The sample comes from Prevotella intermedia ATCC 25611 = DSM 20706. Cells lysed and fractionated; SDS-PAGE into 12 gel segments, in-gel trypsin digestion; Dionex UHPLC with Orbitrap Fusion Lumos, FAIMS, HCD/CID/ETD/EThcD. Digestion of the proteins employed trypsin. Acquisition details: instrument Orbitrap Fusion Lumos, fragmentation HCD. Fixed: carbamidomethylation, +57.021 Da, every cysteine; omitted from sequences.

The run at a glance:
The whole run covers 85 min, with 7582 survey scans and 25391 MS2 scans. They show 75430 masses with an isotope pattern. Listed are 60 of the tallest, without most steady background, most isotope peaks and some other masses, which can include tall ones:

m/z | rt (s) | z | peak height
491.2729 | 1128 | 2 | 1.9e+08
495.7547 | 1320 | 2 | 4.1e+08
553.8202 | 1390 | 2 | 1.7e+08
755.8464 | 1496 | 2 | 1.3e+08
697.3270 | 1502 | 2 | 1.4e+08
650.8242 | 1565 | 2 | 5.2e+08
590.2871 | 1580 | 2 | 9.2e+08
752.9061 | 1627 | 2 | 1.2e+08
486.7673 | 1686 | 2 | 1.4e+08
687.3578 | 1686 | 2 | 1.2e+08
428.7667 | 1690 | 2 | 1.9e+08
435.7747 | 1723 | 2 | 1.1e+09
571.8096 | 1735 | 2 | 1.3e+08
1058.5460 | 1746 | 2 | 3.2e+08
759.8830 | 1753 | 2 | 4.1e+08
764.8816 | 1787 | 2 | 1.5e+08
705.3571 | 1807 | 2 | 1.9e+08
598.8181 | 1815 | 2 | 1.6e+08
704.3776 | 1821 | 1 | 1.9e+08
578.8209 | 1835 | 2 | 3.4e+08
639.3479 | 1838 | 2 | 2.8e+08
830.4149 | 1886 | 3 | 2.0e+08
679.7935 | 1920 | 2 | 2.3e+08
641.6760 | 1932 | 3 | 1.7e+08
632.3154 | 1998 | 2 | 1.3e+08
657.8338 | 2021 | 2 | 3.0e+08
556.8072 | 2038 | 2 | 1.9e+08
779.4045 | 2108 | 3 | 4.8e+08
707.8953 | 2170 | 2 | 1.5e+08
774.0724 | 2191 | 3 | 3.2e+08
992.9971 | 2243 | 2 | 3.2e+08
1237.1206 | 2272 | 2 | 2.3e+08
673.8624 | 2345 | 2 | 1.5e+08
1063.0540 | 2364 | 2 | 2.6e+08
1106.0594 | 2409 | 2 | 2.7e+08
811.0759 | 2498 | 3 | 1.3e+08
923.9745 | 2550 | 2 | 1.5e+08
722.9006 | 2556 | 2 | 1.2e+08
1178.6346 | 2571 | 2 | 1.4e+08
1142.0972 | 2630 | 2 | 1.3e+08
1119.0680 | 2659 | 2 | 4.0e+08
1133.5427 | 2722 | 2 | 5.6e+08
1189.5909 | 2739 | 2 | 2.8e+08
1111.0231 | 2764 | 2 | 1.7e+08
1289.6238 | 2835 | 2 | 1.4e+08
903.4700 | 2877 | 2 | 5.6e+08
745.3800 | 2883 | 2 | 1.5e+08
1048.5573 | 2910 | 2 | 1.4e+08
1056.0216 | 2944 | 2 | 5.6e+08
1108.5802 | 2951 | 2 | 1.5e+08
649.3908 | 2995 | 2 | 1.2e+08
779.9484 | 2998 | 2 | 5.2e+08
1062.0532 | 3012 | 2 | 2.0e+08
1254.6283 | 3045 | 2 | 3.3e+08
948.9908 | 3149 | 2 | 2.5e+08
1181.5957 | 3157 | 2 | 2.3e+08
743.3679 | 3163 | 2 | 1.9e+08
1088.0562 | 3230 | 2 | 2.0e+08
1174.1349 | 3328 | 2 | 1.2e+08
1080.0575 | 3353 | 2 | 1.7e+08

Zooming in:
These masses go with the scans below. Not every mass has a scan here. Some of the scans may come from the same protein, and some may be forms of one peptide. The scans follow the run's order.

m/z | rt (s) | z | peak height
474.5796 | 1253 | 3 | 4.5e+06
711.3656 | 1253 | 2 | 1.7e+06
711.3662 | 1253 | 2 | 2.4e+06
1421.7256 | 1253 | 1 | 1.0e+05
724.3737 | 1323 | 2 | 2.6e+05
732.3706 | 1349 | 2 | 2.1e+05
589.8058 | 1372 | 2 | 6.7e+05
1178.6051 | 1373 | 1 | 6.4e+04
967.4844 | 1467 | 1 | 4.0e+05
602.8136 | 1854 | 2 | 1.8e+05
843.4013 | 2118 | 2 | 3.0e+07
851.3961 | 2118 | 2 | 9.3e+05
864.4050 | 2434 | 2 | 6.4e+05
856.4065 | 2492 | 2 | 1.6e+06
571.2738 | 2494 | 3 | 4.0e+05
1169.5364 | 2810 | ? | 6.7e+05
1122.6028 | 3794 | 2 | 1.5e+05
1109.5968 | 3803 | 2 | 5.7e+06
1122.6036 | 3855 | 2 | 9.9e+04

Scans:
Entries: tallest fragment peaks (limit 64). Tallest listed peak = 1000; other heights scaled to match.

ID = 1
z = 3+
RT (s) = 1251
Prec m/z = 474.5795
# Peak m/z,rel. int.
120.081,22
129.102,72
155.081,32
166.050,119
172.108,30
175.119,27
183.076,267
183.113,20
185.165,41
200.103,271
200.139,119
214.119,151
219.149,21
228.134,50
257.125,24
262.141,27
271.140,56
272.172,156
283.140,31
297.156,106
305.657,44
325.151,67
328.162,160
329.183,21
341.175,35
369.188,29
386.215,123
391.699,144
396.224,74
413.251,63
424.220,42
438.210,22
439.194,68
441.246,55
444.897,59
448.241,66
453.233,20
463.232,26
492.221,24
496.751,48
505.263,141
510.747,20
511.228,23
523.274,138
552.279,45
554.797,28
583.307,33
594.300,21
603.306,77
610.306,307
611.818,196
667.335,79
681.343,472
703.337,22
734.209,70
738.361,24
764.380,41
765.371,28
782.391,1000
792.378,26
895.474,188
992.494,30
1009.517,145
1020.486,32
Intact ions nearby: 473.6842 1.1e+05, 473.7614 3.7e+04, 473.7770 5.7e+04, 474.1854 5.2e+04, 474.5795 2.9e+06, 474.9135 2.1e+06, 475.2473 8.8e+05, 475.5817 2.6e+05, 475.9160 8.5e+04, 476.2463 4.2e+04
Best match: AQGGVNITASHNPR
Match confidence: very high, 99%
Close rivals: none
Explained peaks: a2 at 172.108, y1 at 175.119, b2-NH3 at 183.076, b2 at 200.103, int. NI-CO at 200.139, int. VN at 214.119, int. NI at 228.134, b3 at 257.125, y4(2+) at 262.141, int. GVN at 271.140, y2 at 272.172, y5(2+) at 305.657, int. GGVN at 328.162, int. NIT at 329.183, y6(2+) at 341.175, y3-NH3 at 369.188, y3 at 386.215, y7(2+) at 391.699, y8(2+) at 448.241, y9-NH3(2+) at 496.751, y9(2+) at 505.263, y4 at 523.274, y10(2+) at 554.797, y11(2+) at 583.307, y12-NH3(2+) at 603.306, y5 at 610.306, y12(2+) at 611.818, y13-NH3(2+) at 667.335, y6 at 681.343, y7-H2O at 764.380, y7-NH3 at 765.371, y7 at 782.391, y8 at 895.474, y9-NH3 at 992.494, y9 at 1009.517

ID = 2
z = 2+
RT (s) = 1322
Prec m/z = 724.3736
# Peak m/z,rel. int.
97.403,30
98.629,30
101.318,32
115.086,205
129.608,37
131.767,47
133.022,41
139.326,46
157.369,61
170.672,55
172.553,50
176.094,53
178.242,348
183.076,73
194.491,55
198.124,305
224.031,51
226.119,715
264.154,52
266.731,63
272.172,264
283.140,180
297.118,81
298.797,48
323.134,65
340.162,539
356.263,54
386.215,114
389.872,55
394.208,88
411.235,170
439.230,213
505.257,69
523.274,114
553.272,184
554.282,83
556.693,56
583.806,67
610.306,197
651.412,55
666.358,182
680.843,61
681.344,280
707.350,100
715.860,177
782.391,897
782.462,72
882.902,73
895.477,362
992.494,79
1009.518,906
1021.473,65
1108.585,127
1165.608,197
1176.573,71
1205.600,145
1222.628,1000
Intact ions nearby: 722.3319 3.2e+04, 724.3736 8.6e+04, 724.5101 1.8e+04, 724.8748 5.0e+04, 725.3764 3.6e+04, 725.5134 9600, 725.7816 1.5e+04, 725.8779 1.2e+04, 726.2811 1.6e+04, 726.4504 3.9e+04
Compared with scan 1, the neutral mass is about 26.02 Da heavier. Shared peaks include scan 1's y2, y3, y4, y5, y6, y7, y8 and y9. Shifted by that mass: that scan's b2 to 226.119, b3 to 283.140.
Best match: (+26)-AQGGVNITASHNPR
Match confidence: high, 90%
Close rivals: none
Explained peaks: a2 at 198.124, b2 at 226.119, y2 at 272.172, b3 at 283.140, b4-NH3 at 323.134, b4 at 340.162, y3 at 386.215, a5 at 411.235, b5 at 439.230, y4 at 523.274, b6 at 553.272, y5 at 610.306, b7 at 666.358, y6 at 681.344, precursor-NH3(2+) at 715.860, y7 at 782.391, y8 at 895.477, y9-NH3 at 992.494, y9 at 1009.518, y10 at 1108.585, y11 at 1165.608, b12 at 1176.573, y12-NH3 at 1205.600, y12 at 1222.628

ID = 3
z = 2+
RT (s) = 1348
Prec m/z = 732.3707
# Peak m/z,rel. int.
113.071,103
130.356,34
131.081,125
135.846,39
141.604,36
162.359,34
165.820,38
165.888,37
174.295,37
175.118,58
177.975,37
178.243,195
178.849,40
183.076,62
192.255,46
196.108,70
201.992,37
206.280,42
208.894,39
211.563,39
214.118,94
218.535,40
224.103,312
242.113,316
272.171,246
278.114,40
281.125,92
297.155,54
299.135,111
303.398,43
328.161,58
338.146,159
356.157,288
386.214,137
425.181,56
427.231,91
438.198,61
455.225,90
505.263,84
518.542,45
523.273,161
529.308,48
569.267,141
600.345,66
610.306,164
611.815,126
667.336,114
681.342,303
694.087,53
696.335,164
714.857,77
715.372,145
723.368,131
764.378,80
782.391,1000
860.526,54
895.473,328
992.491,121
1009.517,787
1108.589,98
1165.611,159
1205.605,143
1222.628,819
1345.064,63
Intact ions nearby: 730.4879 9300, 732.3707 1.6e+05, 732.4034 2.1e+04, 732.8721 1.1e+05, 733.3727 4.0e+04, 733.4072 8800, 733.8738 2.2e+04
Relative to scan 1, the neutral mass is about 42.01 Da heavier. The peaks in common include that scan's y4, y5, y6, y7, y8, y9, y9(2+) and y12(2+). Moved by the same mass: scan 1's b2 to 242.113, b3 to 299.135.
Best match: (ac)-AQGGVNITASHNPR
Match confidence: moderate, 80%
Close rivals: other, very low, 20%
Explained peaks: y1 at 175.118, a2 at 214.118, b2-H2O at 224.103, b2 at 242.113, y2 at 272.171, b3-H2O at 281.125, b3 at 299.135, a4 at 328.161, b4-H2O at 338.146, b4 at 356.157, y3 at 386.214, a5 at 427.231, b5-NH3 at 438.198, b5 at 455.225, y9(2+) at 505.263, y4 at 523.273, b6 at 569.267, y5 at 610.306, y12(2+) at 611.815, y13-NH3(2+) at 667.336, y6 at 681.342, precursor-H2O(2+) at 723.368, y7-H2O at 764.378, y7 at 782.391, y8 at 895.473, y9-NH3 at 992.491, y9 at 1009.517, y10 at 1108.589, y11 at 1165.611, y12-NH3 at 1205.605, y12 at 1222.628

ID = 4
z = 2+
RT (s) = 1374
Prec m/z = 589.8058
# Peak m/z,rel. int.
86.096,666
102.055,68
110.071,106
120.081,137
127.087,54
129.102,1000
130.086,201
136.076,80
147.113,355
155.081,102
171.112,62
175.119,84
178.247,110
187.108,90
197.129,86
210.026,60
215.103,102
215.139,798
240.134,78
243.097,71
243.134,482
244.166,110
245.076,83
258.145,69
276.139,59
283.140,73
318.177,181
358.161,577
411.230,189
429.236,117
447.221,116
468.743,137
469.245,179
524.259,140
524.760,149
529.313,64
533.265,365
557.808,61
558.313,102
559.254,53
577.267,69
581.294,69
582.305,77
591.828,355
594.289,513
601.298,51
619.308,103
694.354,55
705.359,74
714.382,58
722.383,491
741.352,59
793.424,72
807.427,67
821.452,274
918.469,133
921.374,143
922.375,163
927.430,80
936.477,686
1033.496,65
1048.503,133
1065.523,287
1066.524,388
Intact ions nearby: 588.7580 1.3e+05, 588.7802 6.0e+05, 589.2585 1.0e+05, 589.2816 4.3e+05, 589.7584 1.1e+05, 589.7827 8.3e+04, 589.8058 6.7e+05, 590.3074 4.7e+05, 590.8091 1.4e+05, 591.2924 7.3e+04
Best match: IEDVKFEGNK
Match confidence: very high, 99%
Close rivals: none
Explained peaks: L/I immonium at 86.096, E immonium at 102.055, F immonium at 120.081, y1-H2O at 129.102, y1-NH3 at 130.086, y1 at 147.113, int. DV-CO at 187.108, int. DV at 215.103, a2 at 215.139, b2 at 243.134, int. ED at 245.076, y3 at 318.177, b3 at 358.161, y7(2+) at 411.230, y4 at 447.221, y8(2+) at 468.743, y9-H2O(2+) at 524.259, y9-H2O(2+) isotope at 524.760, y9(2+) at 533.265, y5-NH3 at 577.267, precursor-NH3(2+) at 581.294, y5 at 594.289, y6-NH3 at 705.359, b6-H2O at 714.382, y6 at 722.383, y7 at 821.452, y8 at 936.477, y9-NH3 at 1048.503, y9 at 1065.523

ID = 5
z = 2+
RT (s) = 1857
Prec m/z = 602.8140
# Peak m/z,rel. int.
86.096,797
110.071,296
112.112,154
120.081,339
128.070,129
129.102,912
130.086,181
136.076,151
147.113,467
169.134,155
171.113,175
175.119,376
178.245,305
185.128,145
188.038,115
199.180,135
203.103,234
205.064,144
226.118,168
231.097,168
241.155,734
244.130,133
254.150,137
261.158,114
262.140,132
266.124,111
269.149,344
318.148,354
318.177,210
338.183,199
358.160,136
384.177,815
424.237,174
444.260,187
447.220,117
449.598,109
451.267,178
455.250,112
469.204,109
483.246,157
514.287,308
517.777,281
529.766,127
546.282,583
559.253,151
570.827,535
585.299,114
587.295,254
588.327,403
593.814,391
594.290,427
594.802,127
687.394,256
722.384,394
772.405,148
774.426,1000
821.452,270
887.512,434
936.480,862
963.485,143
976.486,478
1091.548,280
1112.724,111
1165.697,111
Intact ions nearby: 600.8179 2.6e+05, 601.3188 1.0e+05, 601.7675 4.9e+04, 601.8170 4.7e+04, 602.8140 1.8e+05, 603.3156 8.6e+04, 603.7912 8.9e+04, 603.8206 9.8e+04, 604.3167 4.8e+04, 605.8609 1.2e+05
Best match: unassigned

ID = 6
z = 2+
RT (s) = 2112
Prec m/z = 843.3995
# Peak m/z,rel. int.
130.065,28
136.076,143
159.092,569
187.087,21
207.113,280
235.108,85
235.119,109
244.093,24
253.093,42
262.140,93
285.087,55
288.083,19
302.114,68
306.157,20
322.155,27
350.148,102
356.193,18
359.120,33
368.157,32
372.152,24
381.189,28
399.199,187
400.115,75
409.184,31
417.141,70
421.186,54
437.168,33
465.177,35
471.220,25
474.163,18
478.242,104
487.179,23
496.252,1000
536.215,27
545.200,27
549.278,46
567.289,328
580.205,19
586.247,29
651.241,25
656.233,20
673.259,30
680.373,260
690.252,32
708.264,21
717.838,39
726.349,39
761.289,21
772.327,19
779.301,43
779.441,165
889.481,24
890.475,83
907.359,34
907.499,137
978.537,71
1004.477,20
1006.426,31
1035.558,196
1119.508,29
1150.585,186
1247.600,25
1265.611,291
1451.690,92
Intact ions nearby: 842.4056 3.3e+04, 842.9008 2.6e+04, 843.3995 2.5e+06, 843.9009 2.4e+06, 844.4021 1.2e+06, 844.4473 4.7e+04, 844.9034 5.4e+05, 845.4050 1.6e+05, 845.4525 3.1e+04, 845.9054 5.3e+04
Best match: AYWDDGAQVLAPHDK
Match confidence: very high, 99%
Close rivals: none
Explained peaks: Y immonium at 136.076, W immonium at 159.092, a2 at 207.113, b2 at 235.108, int. PH at 235.119, int. DGA at 244.093, int. HD at 253.093, y2 at 262.140, int. DDG at 288.083, int. WD at 302.114, int. APH at 306.157, int. YW-CO at 322.155, int. YW at 350.148, int. GAQV at 356.193, int. DDGA at 359.120, int. DGAQ at 372.152, y3-H2O at 381.189, y3 at 399.199, int. WDD at 417.141, b3 at 421.186, int. YWD at 465.177, int. WDDG at 474.163, y4-H2O at 478.242, y4 at 496.252, b4 at 536.215, y5-H2O at 549.278, y5 at 567.289, int. YWDD at 580.205, b5 at 651.241, y6 at 680.373, b6-H2O at 690.252, b6 at 708.264, y13-NH3(2+) at 717.838, y13(2+) at 726.349, b7-H2O at 761.289, b7 at 779.301, y7 at 779.441, y8-NH3 at 890.475, b8 at 907.359, y8 at 907.499, y9 at 978.537, b9 at 1006.426, y10 at 1035.558, b10 at 1119.508, y11 at 1150.585, y12-H2O at 1247.600, y12 at 1265.611, y13 at 1451.690

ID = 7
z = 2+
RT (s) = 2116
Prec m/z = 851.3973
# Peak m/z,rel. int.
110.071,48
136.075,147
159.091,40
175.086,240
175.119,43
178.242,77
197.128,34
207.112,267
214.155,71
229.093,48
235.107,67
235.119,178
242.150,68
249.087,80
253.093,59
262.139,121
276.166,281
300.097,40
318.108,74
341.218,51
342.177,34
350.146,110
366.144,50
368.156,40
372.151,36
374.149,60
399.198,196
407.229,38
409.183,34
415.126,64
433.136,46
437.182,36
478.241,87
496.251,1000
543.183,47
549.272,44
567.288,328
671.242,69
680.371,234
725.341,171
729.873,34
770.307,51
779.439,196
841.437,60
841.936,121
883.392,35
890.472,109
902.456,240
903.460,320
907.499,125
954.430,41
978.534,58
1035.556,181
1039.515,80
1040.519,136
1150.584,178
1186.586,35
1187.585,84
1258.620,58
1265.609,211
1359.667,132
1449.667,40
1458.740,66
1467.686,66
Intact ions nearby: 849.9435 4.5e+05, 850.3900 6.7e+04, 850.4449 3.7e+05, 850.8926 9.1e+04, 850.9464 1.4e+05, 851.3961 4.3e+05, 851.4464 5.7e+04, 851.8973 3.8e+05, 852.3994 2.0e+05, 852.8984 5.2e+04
Compared with scan 6, the neutral mass is about 16.00 Da heavier. Shared peaks include scan 6's y5, y6, y7, y8, y9, y10, y11 and y12. Moved by the same mass: that scan's b3 to 437.182, y13 to 1467.686.
Best match: AYW(ox)DDGAQVLAPHDK
Match confidence: high, 90%
Close rivals: none
Explained peaks: H immonium at 110.071, Y immonium at 136.075, W immonium at 159.091, a2 at 207.112, b2 at 235.107, int. PH at 235.119, int. HD at 253.093, y2 at 262.139, int. W(ox)D at 318.108, int. QVL at 341.218, int. PHD at 350.146, int. YW(ox) at 366.144, int. DGAQ at 372.151, y3 at 399.198, a3 at 409.183, int. W(ox)DD at 433.136, b3 at 437.182, y4-H2O at 478.241, y4 at 496.251, y5-H2O at 549.272, y5 at 567.288, y6 at 680.371, y13-H2O(2+) at 725.341, y7 at 779.439, y8-NH3 at 890.472, y8 at 907.499, y9 at 978.534, y10 at 1035.556, y11 at 1150.584, y12 at 1265.609, y13-H2O at 1449.667, y13 at 1467.686

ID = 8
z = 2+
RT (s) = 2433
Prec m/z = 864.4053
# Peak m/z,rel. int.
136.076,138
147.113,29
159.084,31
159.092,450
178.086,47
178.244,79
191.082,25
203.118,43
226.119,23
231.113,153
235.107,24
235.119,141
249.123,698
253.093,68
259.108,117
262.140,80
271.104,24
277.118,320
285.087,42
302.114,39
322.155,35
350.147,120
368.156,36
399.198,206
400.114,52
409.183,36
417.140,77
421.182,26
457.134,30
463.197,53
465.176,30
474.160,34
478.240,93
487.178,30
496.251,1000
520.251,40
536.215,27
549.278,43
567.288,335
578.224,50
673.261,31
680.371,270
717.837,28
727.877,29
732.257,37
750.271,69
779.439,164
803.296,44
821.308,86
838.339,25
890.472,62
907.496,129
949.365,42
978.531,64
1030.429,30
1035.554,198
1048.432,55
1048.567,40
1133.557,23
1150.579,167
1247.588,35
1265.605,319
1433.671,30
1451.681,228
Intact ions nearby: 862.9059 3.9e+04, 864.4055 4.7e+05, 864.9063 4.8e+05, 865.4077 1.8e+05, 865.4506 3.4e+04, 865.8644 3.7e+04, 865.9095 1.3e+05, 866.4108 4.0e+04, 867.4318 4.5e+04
Compared with scan 6, the neutral mass is about 42.01 Da heavier. Shared peaks include scan 6's y6, y7, y8, y9, y10, y11, y12 and y13. Moved by the same mass: that scan's b2 to 277.118, b3 to 463.197, b4 to 578.224, b6 to 750.271, b7 to 821.308.
Best match: (ac)-AYWDDGAQVLAPHDK
Match confidence: moderate, 80%
Close rivals: other, very low, 20%
Explained peaks: Y immonium at 136.076, y1 at 147.113, W immonium at 159.092, int. PH at 235.119, a2 at 249.123, int. HD at 253.093, b2-H2O at 259.108, y2 at 262.140, b2 at 277.118, int. WD at 302.114, int. YW-CO at 322.155, int. YW at 350.147, y3 at 399.198, int. WDD at 417.140, int. APHD at 421.182, b3 at 463.197, int. YWD at 465.176, int. WDDG at 474.160, y4-H2O at 478.240, y4 at 496.251, y5-H2O at 549.278, y5 at 567.288, b4 at 578.224, y6 at 680.371, y13-NH3(2+) at 717.837, b6-H2O at 732.257, b6 at 750.271, y7 at 779.439, b7-H2O at 803.296, b7 at 821.308, y8-NH3 at 890.472, y8 at 907.496, b8 at 949.365, y9 at 978.531, b9-H2O at 1030.429, y10 at 1035.554, b9 at 1048.432, y11-NH3 at 1133.557, y11 at 1150.579, y12-H2O at 1247.588, y12 at 1265.605, y13-H2O at 1433.671, y13 at 1451.681

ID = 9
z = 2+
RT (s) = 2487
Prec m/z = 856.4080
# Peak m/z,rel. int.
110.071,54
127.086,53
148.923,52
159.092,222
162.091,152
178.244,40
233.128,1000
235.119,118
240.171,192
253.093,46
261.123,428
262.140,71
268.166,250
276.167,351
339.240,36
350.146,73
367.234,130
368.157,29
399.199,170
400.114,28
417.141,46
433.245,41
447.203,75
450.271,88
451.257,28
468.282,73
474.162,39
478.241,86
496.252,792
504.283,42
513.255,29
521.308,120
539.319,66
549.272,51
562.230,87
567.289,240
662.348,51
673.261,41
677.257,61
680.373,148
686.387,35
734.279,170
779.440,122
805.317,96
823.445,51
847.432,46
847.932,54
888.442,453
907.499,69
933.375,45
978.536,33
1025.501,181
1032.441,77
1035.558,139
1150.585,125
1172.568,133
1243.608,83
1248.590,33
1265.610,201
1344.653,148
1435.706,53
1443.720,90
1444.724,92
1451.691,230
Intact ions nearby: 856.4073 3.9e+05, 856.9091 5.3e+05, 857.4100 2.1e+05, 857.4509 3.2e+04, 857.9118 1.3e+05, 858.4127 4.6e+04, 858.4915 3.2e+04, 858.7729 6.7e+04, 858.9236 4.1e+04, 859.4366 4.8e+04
Compared with scan 6, this peptide measures about 26.02 Da heavier. Recurring here: that scan's y6, y7, y8, y9, y10, y11, y12 and y13. Shifted by that mass: that scan's b2 to 261.123, b3 to 447.203, b4 to 562.230, b5 to 677.257, b6 to 734.279.
Best match: (+26)-AYWDDGAQVLAPHDK
Match confidence: high, 85%
Close rivals: other, very low, 15%
Explained peaks: H immonium at 110.071, W immonium at 159.092, a2 at 233.128, int. PH at 235.119, int. HD at 253.093, b2 at 261.123, y2 at 262.140, int. PHD at 350.146, y3 at 399.199, int. WDD at 417.141, b3 at 447.203, int. WDDG at 474.162, y4-H2O at 478.241, y4 at 496.252, b4 at 562.230, y5 at 567.289, b5 at 677.257, y6 at 680.373, b6 at 734.279, y7 at 779.440, b7 at 805.317, y8 at 907.499, b8 at 933.375, y9 at 978.536, b9 at 1032.441, y10 at 1035.558, y11 at 1150.585, y12-NH3 at 1248.590, y12 at 1265.610, y13 at 1451.691

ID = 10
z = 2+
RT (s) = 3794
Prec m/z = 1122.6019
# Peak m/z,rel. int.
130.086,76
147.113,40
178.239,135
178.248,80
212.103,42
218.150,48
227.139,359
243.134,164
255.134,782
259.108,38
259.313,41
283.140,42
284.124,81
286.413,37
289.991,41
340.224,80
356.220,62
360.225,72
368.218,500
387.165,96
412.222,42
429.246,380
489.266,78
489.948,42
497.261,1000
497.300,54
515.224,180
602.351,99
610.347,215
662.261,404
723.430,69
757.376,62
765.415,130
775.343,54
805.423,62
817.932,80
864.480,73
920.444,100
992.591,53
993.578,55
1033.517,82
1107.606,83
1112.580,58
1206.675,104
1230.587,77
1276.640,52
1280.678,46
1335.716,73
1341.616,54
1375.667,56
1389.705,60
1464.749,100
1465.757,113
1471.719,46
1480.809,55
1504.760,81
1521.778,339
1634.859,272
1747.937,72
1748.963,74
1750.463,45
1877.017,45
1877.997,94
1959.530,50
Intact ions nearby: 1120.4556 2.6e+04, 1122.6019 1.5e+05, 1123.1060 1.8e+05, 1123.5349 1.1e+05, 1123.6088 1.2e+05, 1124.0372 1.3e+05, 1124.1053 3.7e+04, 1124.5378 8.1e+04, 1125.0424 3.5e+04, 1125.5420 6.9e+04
Best match: (+26)-DLIEIIGEEVDKVYLENVK
Match confidence: high, 90%
Close rivals: none
Explained peaks: y1-NH3 at 130.086, y1 at 147.113, a2 at 227.139, int. IE at 243.134, b2 at 255.134, a3 at 340.224, int. LIE at 356.220, y3 at 360.225, b3 at 368.218, y4 at 489.266, b4 at 497.261, y5 at 602.351, b5 at 610.347, b6 at 723.430, y6 at 765.415, y14(2+) at 817.932, y7 at 864.480, y9 at 1107.606, y10 at 1206.675, y11 at 1335.716, y12 at 1464.749, y12 isotope at 1465.757, y13-NH3 at 1504.760, y13 at 1521.778, y14 at 1634.859, y15 at 1747.937

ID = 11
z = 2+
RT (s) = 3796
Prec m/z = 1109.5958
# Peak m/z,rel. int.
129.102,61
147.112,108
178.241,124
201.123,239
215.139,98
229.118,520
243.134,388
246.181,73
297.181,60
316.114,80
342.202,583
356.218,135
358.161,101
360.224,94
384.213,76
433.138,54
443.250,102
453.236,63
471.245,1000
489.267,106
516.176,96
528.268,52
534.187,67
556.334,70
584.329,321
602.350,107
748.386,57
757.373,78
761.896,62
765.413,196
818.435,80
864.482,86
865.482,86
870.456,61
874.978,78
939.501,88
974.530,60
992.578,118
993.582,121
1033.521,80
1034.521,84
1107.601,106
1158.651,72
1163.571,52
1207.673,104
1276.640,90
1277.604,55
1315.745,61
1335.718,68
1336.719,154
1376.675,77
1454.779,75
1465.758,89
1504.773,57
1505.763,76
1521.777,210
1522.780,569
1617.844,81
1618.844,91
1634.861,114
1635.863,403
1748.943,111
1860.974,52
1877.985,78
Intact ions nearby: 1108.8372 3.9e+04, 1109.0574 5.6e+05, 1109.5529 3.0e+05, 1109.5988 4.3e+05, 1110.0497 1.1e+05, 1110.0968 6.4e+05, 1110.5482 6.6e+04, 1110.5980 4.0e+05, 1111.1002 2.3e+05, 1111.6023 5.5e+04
Against scan 10, this peptide measures about 26.01 Da lighter. Recurring here: scan 10's y4, y5, y6, y7, y9, y11, y13 and y14. Moved by the same mass: scan 10's b2 to 229.118, b3 to 342.202, b4 to 471.245, b5 to 584.329.
Best match: DLIEIIGEEVDKVYLENVK
Match confidence: very high, 99%
Close rivals: none
Explained peaks: y1-H2O at 129.102, y1 at 147.112, a2 at 201.123, int. IE-CO at 215.139, b2 at 229.118, int. IE at 243.134, y2 at 246.181, int. GEE at 316.114, b3 at 342.202, int. LIE at 356.218, int. EEV at 358.161, y3 at 360.224, a4 at 443.250, b4-H2O at 453.236, b4 at 471.245, y4 at 489.267, a5 at 556.334, b5 at 584.329, y5 at 602.350, y6-NH3 at 748.386, y6 at 765.413, y7 at 864.482, y7 isotope at 865.482, y8 at 992.578, y8 isotope at 993.582, y9 at 1107.601, y11 at 1335.718, y13 at 1521.777, y14-NH3 at 1617.844, y14-NH3 isotope at 1618.844, y14 at 1634.861

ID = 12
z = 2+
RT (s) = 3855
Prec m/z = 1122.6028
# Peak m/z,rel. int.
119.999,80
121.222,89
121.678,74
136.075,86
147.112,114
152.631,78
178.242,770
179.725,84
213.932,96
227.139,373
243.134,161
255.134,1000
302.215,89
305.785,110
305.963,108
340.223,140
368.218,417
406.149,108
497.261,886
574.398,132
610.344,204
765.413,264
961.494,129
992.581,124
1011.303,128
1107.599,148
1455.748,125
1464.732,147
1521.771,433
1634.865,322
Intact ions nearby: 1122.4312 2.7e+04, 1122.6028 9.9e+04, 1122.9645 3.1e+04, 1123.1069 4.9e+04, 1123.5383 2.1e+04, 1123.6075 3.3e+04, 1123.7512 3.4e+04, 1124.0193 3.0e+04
Same precursor as scan 10. Recurring here: that scan's b3, b4, b5, y1, y6, y9, y13 and y14.
Best match: (+26)-DLIEIIGEEVDKVYLENVK
Match confidence: high, 85%
Close rivals: other, very low, 15%
Explained peaks: Y immonium at 136.075, y1 at 147.112, a2 at 227.139, int. IE at 243.134, b2 at 255.134, a3 at 340.223, b3 at 368.218, b4 at 497.261, b5 at 610.344, y6 at 765.413, y8 at 992.581, y9 at 1107.599, y13 at 1521.771, y14 at 1634.865

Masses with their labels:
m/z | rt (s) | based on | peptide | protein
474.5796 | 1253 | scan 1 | AQGGVNITASHNPR | Phosphoglucomutase (A0AAJ3RIC5)
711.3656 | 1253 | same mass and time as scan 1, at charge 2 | AQGGVNITASHNPR | Phosphoglucomutase (A0AAJ3RIC5)
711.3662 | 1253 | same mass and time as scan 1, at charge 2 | AQGGVNITASHNPR | Phosphoglucomutase (A0AAJ3RIC5)
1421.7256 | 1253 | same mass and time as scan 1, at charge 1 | AQGGVNITASHNPR | Phosphoglucomutase (A0AAJ3RIC5)
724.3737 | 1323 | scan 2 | (+26)-AQGGVNITASHNPR | Phosphoglucomutase (A0AAJ3RIC5)
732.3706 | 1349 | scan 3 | (ac)-AQGGVNITASHNPR (uncertain) | Phosphoglucomutase (A0AAJ3RIC5), if the peptide is right
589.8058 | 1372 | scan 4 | IEDVKFEGNK | Phosphoglucomutase (A0AAJ3RIC5)
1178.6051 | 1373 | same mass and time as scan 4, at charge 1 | IEDVKFEGNK | Phosphoglucomutase (A0AAJ3RIC5)
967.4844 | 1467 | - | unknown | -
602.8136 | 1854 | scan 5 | unknown | -
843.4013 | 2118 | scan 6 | AYWDDGAQVLAPHDK | Phosphoglucomutase (A0AAJ3RIC5)
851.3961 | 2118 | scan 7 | AYW(ox)DDGAQVLAPHDK | Phosphoglucomutase (A0AAJ3RIC5)
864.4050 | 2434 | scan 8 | (ac)-AYWDDGAQVLAPHDK (uncertain) | Phosphoglucomutase (A0AAJ3RIC5), if the peptide is right
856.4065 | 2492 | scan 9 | (+26)-AYWDDGAQVLAPHDK | Phosphoglucomutase (A0AAJ3RIC5)
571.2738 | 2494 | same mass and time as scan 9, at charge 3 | (+26)-AYWDDGAQVLAPHDK | Phosphoglucomutase (A0AAJ3RIC5)
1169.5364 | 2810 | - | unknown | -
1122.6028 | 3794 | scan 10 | (+26)-DLIEIIGEEVDKVYLENVK | Phosphoglucomutase (A0AAJ3RIC5)
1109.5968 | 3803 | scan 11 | DLIEIIGEEVDKVYLENVK | Phosphoglucomutase (A0AAJ3RIC5)
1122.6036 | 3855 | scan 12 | (+26)-DLIEIIGEEVDKVYLENVK | Phosphoglucomutase (A0AAJ3RIC5)

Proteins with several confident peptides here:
- Scans 1, 2, 4, 6, 7, 9, 10, 11 and 12: 4 peptides of Phosphoglucomutase (CTI16_10805, A0AAJ3RIC5). These scans cover residues 145-158, 165-179 and 190-218 of its 581 residues. Scans 3 and 8 may belong here too.